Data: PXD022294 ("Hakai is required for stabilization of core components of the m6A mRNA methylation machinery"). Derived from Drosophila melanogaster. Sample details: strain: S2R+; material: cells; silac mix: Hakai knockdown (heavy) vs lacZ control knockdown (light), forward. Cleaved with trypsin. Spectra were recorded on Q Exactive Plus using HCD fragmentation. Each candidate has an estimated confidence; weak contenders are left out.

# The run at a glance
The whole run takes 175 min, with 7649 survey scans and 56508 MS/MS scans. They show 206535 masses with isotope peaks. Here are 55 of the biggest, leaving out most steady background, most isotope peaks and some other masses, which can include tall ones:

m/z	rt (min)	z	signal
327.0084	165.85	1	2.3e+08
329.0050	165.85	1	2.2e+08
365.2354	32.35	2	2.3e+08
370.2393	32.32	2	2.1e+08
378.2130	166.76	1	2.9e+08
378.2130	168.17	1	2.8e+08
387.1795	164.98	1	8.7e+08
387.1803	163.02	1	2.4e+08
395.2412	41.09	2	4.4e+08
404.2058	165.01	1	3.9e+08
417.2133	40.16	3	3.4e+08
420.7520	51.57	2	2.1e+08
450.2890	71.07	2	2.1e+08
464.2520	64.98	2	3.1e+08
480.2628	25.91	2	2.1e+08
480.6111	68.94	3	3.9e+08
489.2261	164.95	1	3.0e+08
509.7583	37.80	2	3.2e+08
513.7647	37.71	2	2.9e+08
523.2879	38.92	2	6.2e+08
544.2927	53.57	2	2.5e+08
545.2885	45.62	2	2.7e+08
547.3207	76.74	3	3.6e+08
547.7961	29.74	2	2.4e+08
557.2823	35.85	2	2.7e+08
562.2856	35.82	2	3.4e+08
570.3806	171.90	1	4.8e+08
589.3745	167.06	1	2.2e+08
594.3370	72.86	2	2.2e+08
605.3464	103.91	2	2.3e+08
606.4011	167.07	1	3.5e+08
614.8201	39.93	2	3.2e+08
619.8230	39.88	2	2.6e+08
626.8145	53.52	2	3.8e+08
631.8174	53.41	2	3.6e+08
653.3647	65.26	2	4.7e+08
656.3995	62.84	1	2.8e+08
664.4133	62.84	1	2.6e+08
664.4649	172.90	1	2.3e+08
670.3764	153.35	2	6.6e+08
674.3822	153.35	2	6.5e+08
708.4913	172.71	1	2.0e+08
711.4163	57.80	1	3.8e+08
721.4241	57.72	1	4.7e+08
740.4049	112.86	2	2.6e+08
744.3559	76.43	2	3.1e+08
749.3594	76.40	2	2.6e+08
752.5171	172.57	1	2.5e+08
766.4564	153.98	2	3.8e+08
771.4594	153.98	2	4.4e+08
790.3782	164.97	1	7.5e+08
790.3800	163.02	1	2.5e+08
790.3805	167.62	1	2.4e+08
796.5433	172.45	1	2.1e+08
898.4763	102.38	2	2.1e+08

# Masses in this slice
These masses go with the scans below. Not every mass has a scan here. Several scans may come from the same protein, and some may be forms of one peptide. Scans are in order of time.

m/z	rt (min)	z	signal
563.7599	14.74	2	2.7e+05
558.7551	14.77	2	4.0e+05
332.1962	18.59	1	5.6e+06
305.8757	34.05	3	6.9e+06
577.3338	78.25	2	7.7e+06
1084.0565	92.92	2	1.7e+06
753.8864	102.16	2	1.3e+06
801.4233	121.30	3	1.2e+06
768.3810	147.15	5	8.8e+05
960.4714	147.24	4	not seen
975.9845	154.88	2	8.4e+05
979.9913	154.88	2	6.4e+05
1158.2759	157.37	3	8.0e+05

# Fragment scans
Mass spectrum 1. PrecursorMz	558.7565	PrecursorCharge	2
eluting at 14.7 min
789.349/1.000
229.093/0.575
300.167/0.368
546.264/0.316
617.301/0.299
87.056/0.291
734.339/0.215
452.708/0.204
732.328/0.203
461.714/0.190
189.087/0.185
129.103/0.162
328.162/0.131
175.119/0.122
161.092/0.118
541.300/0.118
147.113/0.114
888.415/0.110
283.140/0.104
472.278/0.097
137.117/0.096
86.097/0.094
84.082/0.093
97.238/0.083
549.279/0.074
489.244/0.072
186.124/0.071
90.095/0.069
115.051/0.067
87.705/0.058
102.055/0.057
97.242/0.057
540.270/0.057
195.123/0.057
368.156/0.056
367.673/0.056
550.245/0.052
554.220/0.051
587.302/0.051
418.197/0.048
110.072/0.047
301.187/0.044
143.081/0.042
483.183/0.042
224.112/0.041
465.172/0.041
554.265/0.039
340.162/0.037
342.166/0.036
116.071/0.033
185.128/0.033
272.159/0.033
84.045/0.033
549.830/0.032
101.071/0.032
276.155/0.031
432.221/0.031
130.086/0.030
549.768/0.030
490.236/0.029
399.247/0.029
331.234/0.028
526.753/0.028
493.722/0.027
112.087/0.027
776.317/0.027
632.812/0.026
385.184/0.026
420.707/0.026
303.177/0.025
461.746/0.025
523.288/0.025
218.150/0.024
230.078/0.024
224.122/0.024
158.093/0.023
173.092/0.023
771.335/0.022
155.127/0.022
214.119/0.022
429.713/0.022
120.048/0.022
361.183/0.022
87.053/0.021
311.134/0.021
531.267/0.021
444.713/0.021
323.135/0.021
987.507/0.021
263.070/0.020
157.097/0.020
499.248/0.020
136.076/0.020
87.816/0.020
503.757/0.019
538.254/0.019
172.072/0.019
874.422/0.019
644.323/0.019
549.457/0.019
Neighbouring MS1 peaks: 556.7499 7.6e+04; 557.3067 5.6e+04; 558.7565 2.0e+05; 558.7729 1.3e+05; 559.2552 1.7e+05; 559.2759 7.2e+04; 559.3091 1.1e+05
Suggested sequence: GGNVGDAGGAADR, probability 0.99
Marked peaks:
175.119 → y1
361.183 → y3
432.221 → y4
489.244 → y5
546.264 → y6
617.301 → y7
732.328 → y8
789.349 → y9
888.415 → y10
444.713 → y10^2
115.051 → b2
229.093 → b3
328.162 → b4
385.184 → b5
158.093 → y1-NH3
771.335 → y9-H2O
311.134 → b4-NH3
368.156 → b5-NH3
483.183 → b6-NH3
554.220 → b7-NH3
87.056 → a2
300.167 → a4
550.245 → p-NH3^2
129.103 → int(VG-CO)
143.081 → int(AA)
157.097 → int(VG)
172.072 → int(GN)
186.124 → int(NV-CO)
214.119 → int(NV)
112.087 → imm R-NH3

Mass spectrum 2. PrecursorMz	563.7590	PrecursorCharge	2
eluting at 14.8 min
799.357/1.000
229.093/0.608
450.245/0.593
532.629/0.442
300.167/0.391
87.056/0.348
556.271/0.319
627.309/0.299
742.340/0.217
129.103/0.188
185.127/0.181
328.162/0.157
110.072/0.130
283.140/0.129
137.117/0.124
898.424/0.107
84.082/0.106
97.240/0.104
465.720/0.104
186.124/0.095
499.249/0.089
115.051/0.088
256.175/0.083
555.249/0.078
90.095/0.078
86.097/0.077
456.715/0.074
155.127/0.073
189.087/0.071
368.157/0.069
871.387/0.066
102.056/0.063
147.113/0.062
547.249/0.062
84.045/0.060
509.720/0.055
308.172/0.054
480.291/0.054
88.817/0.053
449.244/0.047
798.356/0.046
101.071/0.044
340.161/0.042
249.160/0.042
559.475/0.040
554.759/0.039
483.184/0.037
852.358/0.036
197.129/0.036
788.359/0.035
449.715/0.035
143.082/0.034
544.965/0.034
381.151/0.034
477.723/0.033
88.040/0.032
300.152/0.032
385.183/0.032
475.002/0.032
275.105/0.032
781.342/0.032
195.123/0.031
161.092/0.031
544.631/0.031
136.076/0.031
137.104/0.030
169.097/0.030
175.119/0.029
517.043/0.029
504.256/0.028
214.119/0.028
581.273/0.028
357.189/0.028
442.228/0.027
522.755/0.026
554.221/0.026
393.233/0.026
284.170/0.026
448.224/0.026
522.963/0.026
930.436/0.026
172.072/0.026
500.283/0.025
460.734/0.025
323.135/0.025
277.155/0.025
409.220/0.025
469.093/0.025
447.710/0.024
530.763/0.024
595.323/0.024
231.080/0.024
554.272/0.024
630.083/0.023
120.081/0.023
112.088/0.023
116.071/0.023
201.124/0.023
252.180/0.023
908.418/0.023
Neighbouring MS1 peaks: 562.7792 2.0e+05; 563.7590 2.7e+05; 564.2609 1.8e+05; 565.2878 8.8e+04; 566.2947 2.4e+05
Compared with scan 1, the neutral mass is about 10.01 Da heavier. Recurring here: that scan's b2, b3, b4 and b5. Shifted by that mass: scan 1's y1 to 185.127, y4 to 442.228, y5 to 499.249, y6 to 556.271, y7 to 627.309.
Suggested sequence: GGNVGDAGGAADR[+10.0083], probability 0.99
Marked peaks:
185.127 → y1
300.152 → y2
442.228 → y4
499.249 → y5
556.271 → y6
627.309 → y7
742.340 → y8
799.357 → y9
898.424 → y10
449.715 → y10^2
115.051 → b2
229.093 → b3
328.162 → b4
385.183 → b5
781.342 → y9-H2O
368.157 → b5-NH3
483.184 → b6-NH3
554.221 → b7-NH3
87.056 → a2
300.167 → a4
357.189 → a5
554.759 → p-H2O^2
555.249 → p-NH3^2
143.082 → int(AA)
172.072 → int(GN)
186.124 → int(NV-CO)
214.119 → int(NV)
88.040 → imm D

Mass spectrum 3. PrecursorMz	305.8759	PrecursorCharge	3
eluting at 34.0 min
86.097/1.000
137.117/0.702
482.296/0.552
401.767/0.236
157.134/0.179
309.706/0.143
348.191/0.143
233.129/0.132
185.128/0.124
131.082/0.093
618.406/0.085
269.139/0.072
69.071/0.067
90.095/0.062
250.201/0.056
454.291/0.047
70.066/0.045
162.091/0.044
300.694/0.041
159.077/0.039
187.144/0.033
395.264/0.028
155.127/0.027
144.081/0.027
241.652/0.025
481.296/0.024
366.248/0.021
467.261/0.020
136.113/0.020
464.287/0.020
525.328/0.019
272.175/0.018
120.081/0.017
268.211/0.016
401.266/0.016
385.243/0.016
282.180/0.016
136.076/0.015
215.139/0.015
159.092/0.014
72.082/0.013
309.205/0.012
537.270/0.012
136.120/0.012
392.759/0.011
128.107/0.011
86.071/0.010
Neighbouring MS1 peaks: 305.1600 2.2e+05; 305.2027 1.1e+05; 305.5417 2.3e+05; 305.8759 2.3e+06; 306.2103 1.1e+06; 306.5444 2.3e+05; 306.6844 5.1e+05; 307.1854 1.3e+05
Suggested sequence: unknown

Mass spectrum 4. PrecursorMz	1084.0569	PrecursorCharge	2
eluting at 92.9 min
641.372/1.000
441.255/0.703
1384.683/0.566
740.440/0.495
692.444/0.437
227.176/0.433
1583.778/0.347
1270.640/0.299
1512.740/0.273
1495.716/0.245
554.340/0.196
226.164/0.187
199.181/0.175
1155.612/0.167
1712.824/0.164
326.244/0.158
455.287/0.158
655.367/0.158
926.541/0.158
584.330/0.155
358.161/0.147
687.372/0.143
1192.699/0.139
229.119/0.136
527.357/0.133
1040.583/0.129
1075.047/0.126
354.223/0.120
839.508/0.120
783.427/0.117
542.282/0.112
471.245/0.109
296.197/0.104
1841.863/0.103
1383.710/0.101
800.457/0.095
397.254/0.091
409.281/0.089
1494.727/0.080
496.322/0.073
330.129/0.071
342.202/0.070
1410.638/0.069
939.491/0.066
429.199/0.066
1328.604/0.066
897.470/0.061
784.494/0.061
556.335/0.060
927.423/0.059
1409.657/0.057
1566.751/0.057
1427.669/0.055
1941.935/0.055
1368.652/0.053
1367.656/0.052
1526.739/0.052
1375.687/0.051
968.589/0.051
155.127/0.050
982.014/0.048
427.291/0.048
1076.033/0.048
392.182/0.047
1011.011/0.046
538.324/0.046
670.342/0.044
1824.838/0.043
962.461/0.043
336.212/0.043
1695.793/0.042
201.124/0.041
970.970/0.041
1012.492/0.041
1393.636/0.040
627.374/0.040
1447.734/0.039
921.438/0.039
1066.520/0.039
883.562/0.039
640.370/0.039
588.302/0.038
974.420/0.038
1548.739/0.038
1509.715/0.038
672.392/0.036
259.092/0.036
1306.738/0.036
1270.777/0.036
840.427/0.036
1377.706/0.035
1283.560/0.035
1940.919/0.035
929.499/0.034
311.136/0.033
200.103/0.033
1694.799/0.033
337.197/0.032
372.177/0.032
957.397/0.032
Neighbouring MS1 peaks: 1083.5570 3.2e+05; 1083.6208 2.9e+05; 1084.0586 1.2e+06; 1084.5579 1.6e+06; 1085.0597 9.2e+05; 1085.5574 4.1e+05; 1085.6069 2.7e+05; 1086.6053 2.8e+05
Suggested sequence: LIVEEAQNDDNSVVSLSQAK[+8.0142], probability 0.99
Marked peaks:
155.127 → y1
226.164 → y2
354.223 → y3
441.255 → y4
554.340 → y5
641.372 → y6
740.440 → y7
839.508 → y8
926.541 → y9
1040.583 → y10
1155.612 → y11
1270.640 → y12
1384.683 → y13
1512.740 → y14
1583.778 → y15
1712.824 → y16
1841.863 → y17
921.438 → y17^2
1940.919 → y18
970.970 → y18^2
227.176 → b2
326.244 → b3
455.287 → b4
584.330 → b5
655.367 → b6
783.427 → b7
897.470 → b8
1012.492 → b9
1328.604 → b12
1427.669 → b13
1526.739 → b14
1941.935 → b18
336.212 → y3-H2O
337.197 → y3-NH3
1367.656 → y13-NH3
1494.727 → y14-H2O
1495.716 → y14-NH3
1566.751 → y15-NH3
1694.799 → y16-H2O
1695.793 → y16-NH3
1824.838 → y17-NH3
962.461 → y18-NH3^2
1409.657 → b13-H2O
1410.638 → b13-NH3
1509.715 → b14-NH3
199.181 → a2
427.291 → a4
556.335 → a5
627.374 → a6
1075.047 → p-H2O^2
200.103 → int(AQ)
201.124 → int(SL)
229.119 → int(VE)
259.092 → int(EE)
330.129 → int(EEA)
342.202 → int(IVE)
358.161 → int(VEE)
429.199 → int(VEEA)
471.245 → int(IVEE)
1368.652 → y13-NH3 iso1

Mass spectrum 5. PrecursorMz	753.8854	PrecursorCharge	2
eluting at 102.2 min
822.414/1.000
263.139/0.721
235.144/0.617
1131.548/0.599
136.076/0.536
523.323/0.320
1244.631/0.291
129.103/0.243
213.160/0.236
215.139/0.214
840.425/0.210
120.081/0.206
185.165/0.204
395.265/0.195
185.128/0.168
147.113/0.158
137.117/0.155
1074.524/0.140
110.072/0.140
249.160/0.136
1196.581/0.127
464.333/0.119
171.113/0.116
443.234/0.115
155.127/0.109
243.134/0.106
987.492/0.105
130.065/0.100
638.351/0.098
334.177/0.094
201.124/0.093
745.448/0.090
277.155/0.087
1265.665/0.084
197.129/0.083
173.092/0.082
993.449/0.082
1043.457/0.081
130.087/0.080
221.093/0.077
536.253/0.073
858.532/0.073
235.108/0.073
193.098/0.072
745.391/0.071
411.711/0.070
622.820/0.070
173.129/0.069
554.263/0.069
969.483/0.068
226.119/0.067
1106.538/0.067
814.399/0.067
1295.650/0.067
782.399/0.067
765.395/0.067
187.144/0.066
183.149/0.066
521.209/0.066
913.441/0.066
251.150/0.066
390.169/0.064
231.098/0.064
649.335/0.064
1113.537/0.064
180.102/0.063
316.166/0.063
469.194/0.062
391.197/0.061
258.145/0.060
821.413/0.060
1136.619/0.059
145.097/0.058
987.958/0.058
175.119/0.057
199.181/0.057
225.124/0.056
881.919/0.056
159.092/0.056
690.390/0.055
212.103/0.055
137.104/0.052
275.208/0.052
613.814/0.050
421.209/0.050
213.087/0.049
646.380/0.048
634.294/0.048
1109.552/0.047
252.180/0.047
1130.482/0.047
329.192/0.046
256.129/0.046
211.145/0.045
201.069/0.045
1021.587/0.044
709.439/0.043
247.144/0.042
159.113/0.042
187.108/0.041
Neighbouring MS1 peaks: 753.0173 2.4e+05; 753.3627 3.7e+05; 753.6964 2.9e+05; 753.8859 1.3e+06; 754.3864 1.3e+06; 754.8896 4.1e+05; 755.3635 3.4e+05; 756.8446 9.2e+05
Suggested sequence: unassigned
A peptide near this m/z would explain some peaks: EIEDYIVEEIKK (2+), giving y1 147.113, b2 243.134, y2 275.208, y5 646.380, y6 745.448, y7 858.532, y8 1021.587, y9 1136.619, y10 1265.665

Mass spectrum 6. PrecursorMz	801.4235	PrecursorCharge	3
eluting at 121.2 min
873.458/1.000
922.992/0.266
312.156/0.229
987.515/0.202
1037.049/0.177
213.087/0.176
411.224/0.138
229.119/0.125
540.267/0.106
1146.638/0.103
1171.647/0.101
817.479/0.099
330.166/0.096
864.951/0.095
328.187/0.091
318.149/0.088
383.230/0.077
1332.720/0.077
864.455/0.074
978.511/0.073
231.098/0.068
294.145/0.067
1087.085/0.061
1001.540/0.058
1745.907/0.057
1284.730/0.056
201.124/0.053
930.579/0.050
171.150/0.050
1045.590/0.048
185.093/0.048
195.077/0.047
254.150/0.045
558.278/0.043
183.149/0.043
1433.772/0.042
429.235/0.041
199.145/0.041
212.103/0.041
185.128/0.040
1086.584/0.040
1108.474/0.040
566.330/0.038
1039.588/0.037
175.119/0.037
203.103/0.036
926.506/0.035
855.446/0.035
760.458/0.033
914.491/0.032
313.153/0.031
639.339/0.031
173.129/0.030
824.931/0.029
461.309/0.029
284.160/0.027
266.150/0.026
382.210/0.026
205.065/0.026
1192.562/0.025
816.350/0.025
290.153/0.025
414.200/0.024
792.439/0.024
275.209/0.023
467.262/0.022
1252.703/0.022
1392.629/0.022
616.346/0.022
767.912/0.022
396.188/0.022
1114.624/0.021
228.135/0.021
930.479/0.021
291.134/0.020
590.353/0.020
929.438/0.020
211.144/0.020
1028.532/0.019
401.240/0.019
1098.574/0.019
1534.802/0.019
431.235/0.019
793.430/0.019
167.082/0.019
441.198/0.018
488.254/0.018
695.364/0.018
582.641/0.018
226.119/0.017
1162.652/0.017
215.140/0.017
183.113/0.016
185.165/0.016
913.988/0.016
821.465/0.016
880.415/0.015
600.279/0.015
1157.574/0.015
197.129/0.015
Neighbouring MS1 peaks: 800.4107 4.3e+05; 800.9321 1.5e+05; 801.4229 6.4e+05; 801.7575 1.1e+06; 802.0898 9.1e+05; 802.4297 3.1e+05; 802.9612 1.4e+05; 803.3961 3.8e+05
Suggested sequence: ETVVEVPNTTWTDIGGLESVKK, probability 0.99
Marked peaks:
275.209 → y2
461.309 → y4
590.353 → y5
760.458 → y7
817.479 → y8
1045.590 → y10
1146.638 → y11
1332.720 → y12
1433.772 → y13
1534.802 → y14
767.912 → y14^2
824.931 → y15^2
1745.907 → y16
873.458 → y16^2
922.992 → y17^2
987.515 → y18^2
1037.049 → y19^2
1086.584 → y20^2
231.098 → b2
330.166 → b3
429.235 → b4
558.278 → b5
864.455 → y16-H2O^2
864.951 → y16-NH3^2
913.988 → y17-H2O^2
978.511 → y18-H2O^2
1028.532 → y19-NH3^2
213.087 → b2-H2O
312.156 → b3-H2O
411.224 → b4-H2O
540.267 → b5-H2O
639.339 → b6-H2O
203.103 → a2
401.240 → a4
171.150 → int(VV-CO)
173.129 → int(TV-CO)
183.113 → int(TV-H2O)
197.129 → int(VP)
199.145 → int(VV)
201.124 → int(TV)
212.103 → int(PN)
228.135 → int(IGG)
229.119 → int(VE)
313.153 → int(PNT)
328.187 → int(VVE)
414.200 → int(PNTT)
600.279 → int(PNTTW)
914.491 → y17-H2O^2 iso1
1087.085 → y20^2 iso1
Probable second peptide in the scan: M[+15.9949]GLIGLANTVAIEGAR (2+), giving y1 175.119, b2 205.065, b3 318.149, b4 431.235, b5 488.254, y6 616.346, y10 1001.540, y11 1114.624, y12 1171.647, y13 1284.730

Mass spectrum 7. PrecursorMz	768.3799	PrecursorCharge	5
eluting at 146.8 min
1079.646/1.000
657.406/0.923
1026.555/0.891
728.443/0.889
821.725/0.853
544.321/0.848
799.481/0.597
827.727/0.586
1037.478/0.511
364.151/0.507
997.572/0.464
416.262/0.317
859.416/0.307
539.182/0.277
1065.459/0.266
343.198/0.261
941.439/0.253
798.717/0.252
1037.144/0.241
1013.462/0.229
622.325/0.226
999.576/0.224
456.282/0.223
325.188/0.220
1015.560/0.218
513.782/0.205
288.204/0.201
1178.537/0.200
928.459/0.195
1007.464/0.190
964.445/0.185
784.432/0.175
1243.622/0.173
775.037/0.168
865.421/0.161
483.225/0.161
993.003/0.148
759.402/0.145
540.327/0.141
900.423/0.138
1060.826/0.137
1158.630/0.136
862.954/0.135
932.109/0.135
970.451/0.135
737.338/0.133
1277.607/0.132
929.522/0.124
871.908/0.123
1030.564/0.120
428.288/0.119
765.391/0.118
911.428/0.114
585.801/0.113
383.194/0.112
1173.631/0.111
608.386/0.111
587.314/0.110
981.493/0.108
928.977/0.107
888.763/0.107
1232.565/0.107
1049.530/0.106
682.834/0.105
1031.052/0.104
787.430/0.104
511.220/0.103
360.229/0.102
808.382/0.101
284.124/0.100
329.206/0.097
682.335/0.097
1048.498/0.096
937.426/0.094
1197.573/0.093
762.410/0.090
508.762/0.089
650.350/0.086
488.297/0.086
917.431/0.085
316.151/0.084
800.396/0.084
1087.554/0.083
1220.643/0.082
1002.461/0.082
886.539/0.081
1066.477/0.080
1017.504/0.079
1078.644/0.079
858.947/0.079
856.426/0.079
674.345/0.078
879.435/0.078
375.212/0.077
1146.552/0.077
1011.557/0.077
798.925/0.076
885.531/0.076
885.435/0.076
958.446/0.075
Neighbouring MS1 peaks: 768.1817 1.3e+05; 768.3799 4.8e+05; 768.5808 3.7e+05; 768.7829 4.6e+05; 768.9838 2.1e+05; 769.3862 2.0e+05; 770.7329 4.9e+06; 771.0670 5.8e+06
Suggested sequence: LHDDVDLEQIAAESHGHVGADLASLC[+125.0477]SEAALQQIR isolated at M+1, probability 0.90
Marked peaks:
288.204 → y2
416.262 → y3
544.321 → y4
657.406 → y5
329.206 → y5^2
728.443 → y6
799.481 → y7
1015.560 → y9
1243.622 → y10
808.382 → b7
937.426 → b8
737.338 → b21^3
775.037 → b22^3
1197.573 → b23^2
798.717 → b23^3
827.727 → b24^3
865.421 → b25^3
941.439 → b26^3
970.451 → b27^3
1013.462 → b28^3
1037.144 → b29^3
1060.826 → b30^3
1037.478 → b29^3 iso1

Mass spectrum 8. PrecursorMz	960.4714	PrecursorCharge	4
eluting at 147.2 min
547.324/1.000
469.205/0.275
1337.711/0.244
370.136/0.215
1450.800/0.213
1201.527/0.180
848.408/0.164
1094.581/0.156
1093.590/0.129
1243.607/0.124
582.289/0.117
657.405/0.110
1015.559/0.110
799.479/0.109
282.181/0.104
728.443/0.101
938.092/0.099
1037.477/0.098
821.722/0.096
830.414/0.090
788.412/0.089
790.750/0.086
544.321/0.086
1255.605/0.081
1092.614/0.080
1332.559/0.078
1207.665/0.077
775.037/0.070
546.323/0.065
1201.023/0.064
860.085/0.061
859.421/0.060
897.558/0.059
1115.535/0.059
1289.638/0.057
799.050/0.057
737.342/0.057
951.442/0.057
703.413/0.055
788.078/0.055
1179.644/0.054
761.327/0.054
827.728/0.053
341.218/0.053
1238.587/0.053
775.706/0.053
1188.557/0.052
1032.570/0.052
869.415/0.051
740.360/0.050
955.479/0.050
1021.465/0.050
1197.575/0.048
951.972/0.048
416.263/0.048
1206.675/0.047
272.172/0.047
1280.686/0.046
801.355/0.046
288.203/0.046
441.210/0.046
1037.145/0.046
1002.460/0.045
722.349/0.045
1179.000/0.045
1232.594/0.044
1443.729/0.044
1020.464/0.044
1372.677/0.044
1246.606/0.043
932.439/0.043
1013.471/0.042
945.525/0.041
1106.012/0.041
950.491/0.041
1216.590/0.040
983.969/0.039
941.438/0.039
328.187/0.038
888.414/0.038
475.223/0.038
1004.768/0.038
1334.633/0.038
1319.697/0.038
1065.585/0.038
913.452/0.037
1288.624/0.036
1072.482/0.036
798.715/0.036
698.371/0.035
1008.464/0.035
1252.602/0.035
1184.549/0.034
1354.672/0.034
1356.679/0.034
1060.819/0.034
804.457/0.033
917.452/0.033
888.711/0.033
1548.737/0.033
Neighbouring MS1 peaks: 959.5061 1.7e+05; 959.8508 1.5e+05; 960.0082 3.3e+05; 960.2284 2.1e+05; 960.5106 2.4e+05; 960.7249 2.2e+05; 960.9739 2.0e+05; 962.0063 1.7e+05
Suggested sequence: LHDDVDLEQIAAESHGHVGADLASLC[+125.0477]SEAALQQIR isolated at M+2, probability 0.90
Marked peaks:
288.203 → y2
416.263 → y3
544.321 → y4
657.405 → y5
728.443 → y6
799.479 → y7
1015.559 → y9
1243.607 → y10
1443.729 → y12
983.969 → b18^2
737.342 → b21^3
775.037 → b22^3
1197.575 → b23^2
798.715 → b23^3
827.728 → b24^3
941.438 → b26^3
1013.471 → b28^3
1037.145 → b29^3
1060.819 → b30^3
1188.557 → b23-H2O^2
1288.624 → b25-H2O^2
799.050 → b23^3 iso1
1037.477 → b29^3 iso1

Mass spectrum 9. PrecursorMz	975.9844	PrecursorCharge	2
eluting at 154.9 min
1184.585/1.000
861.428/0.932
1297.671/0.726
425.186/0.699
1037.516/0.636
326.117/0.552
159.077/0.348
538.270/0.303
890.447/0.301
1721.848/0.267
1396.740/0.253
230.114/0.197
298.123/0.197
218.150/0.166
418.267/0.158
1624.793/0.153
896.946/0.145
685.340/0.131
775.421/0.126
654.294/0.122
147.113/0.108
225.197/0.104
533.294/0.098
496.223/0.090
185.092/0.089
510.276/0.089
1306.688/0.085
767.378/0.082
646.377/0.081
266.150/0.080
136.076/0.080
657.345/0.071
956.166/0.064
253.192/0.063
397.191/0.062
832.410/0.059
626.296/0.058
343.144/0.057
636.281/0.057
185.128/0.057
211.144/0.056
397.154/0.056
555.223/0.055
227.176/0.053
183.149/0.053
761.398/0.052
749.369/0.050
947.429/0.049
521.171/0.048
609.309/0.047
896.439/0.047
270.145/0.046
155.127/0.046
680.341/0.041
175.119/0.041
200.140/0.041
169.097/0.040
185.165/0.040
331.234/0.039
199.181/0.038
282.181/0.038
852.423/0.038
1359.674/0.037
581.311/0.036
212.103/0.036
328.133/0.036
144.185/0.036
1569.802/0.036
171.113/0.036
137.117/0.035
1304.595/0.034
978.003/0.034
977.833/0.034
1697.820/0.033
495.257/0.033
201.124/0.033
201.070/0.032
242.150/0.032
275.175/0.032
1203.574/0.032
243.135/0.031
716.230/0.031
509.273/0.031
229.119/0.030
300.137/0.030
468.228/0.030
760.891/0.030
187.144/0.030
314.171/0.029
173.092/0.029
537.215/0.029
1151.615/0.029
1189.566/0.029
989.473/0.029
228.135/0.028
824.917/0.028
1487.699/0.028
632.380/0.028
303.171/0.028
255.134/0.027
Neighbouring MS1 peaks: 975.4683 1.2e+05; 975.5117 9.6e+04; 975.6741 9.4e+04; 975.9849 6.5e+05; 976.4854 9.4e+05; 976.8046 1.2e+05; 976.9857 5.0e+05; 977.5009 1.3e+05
Suggested sequence: SAAPC[+125.0477]VLFFDELDSIAK, probability 0.99
Marked peaks:
147.113 → y1
218.150 → y2
331.234 → y3
418.267 → y4
533.294 → y5
646.377 → y6
775.421 → y7
890.447 → y8
1037.516 → y9
1184.585 → y10
1297.671 → y11
1396.740 → y12
1624.793 → y13
1721.848 → y14
861.428 → y14^2
896.946 → y15^2
159.077 → b2
230.114 → b3
555.223 → b5
654.294 → b6
767.378 → b7
200.140 → y2-H2O
201.124 → y2-NH3
852.423 → y14-H2O^2
212.103 → b3-H2O
537.215 → b5-H2O
636.281 → b6-H2O
749.369 → b7-H2O
896.439 → b8-H2O
626.296 → a6
169.097 → int(AP)
185.128 → int(IA)
229.119 → int(LD)
243.135 → int(EL)
298.123 → int(PC[+125.0477]-CO)
300.137 → int(C[+125.0477]V-CO)
326.117 → int(PC[+125.0477])
328.133 → int(C[+125.0477]V)
397.154 → int(APC[+125.0477])
425.186 → int(PC[+125.0477]V)
496.223 → int(APC[+125.0477]V)
538.270 → int(PC[+125.0477]VL)
685.340 → int(PC[+125.0477]VLF)
832.410 → int(PC[+125.0477]VLFF)

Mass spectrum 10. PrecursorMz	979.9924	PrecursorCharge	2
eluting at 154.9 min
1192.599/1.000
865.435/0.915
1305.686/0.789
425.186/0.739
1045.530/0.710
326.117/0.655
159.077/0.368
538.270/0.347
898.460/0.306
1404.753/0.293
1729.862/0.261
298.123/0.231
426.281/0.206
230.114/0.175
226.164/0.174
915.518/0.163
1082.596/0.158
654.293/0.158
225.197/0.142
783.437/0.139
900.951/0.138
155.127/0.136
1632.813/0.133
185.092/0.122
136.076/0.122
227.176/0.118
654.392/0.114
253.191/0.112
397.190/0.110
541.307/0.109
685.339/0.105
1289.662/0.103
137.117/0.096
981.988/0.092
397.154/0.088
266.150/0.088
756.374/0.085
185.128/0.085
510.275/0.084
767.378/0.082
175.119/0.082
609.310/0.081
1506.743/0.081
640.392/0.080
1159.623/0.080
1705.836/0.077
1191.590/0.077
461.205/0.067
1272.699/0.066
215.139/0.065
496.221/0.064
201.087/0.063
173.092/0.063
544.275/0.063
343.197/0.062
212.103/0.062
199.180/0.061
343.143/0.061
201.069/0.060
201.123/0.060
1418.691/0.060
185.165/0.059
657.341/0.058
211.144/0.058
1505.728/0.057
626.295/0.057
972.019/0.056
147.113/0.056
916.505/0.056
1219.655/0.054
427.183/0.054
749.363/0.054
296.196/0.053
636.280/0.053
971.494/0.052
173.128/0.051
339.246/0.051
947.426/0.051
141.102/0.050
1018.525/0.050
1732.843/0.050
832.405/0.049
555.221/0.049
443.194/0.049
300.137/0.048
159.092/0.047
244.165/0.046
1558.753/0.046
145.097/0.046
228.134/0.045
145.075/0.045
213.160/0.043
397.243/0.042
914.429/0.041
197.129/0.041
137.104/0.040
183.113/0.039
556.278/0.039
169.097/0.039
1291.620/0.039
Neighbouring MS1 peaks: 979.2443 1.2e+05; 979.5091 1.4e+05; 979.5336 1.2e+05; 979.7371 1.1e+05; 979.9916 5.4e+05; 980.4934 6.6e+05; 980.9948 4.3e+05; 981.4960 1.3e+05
Against scan 9, the neutral mass is about 8.02 Da heavier. Shared peaks include that scan's b2, b3, b5, b6 and b7. Moved by the same mass: that scan's y1 to 155.127, y2 to 226.164, y3 to 339.246, y4 to 426.281, y5 to 541.307.
Suggested sequence: SAAPC[+125.0477]VLFFDELDSIAK[+8.0142], probability 0.99
Marked peaks:
155.127 → y1
226.164 → y2
339.246 → y3
426.281 → y4
541.307 → y5
654.392 → y6
783.437 → y7
898.460 → y8
1045.530 → y9
1192.599 → y10
1305.686 → y11
1404.753 → y12
1632.813 → y13
1729.862 → y14
865.435 → y14^2
900.951 → y15^2
159.077 → b2
230.114 → b3
555.221 → b5
654.293 → b6
767.378 → b7
137.117 → y1-H2O
212.103 → b3-H2O
636.280 → b6-H2O
749.363 → b7-H2O
626.295 → a6
141.102 → int(AP-CO)
169.097 → int(AP)
173.128 → int(SI-CO)
183.113 → int(SI-H2O)
185.128 → int(IA)
185.165 → int(VL-CO)
201.123 → int(SI)
213.160 → int(VL)
298.123 → int(PC[+125.0477]-CO)
326.117 → int(PC[+125.0477])
397.154 → int(APC[+125.0477])
425.186 → int(PC[+125.0477]V)
496.221 → int(APC[+125.0477]V)
538.270 → int(PC[+125.0477]VL)
685.339 → int(PC[+125.0477]VLF)
832.405 → int(PC[+125.0477]VLFF)

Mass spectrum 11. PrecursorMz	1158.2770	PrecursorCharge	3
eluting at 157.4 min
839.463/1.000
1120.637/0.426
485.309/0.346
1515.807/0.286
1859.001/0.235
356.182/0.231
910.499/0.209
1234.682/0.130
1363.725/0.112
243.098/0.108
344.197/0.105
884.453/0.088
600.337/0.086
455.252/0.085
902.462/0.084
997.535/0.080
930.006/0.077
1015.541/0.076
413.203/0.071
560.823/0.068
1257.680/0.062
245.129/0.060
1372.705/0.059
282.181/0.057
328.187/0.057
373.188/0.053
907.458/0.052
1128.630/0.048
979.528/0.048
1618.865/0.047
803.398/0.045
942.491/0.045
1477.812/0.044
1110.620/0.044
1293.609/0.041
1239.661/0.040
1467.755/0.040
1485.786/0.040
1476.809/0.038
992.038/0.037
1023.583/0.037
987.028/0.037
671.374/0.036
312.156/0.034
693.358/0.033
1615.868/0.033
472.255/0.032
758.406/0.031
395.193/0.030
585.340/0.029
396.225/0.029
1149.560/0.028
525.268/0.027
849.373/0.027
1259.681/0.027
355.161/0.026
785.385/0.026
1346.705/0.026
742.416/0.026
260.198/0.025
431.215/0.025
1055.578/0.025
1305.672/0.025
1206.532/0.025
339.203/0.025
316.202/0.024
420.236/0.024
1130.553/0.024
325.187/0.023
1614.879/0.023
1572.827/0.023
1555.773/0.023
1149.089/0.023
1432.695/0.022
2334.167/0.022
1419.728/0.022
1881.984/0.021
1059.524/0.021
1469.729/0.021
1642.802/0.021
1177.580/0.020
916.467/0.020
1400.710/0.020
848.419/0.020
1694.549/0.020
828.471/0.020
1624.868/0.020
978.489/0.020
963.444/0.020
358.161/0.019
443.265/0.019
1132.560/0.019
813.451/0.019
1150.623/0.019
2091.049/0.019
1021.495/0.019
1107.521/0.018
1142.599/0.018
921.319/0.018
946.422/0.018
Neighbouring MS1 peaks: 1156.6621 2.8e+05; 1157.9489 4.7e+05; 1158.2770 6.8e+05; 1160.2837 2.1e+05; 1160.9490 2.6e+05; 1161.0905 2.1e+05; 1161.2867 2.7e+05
Suggested sequence: no reliable match

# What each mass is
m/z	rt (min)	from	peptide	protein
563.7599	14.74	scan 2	GGNVGDAGGAADR[+10.0083]	TER94
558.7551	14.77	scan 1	GGNVGDAGGAADR	TER94
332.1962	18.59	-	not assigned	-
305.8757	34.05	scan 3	not assigned	-
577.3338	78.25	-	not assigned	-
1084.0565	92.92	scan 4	LIVEEAQNDDNSVVSLSQAK[+8.0142]	TER94
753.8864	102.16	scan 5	not assigned	-
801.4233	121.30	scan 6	ETVVEVPNTTWTDIGGLESVKK	TER94
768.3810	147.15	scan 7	LHDDVDLEQIAAESHGHVGADLASLC[+125.0477]SEAALQQIR isolated at M+1	TER94
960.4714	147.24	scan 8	LHDDVDLEQIAAESHGHVGADLASLC[+125.0477]SEAALQQIR isolated at M+2	TER94
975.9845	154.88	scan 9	SAAPC[+125.0477]VLFFDELDSIAK	TER94
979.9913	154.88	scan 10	SAAPC[+125.0477]VLFFDELDSIAK[+8.0142]	TER94
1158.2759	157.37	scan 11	not assigned	-

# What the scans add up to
- Scans 1, 2, 4, 6, 7, 8, 9 and 10: 5 peptides of Transitional endoplasmic reticulum ATPase TER94 (TER94, Q7KN62). These scans cover residues 23-42, 387-421, 463-484, 565-581 and 584-596 of its 801 residues.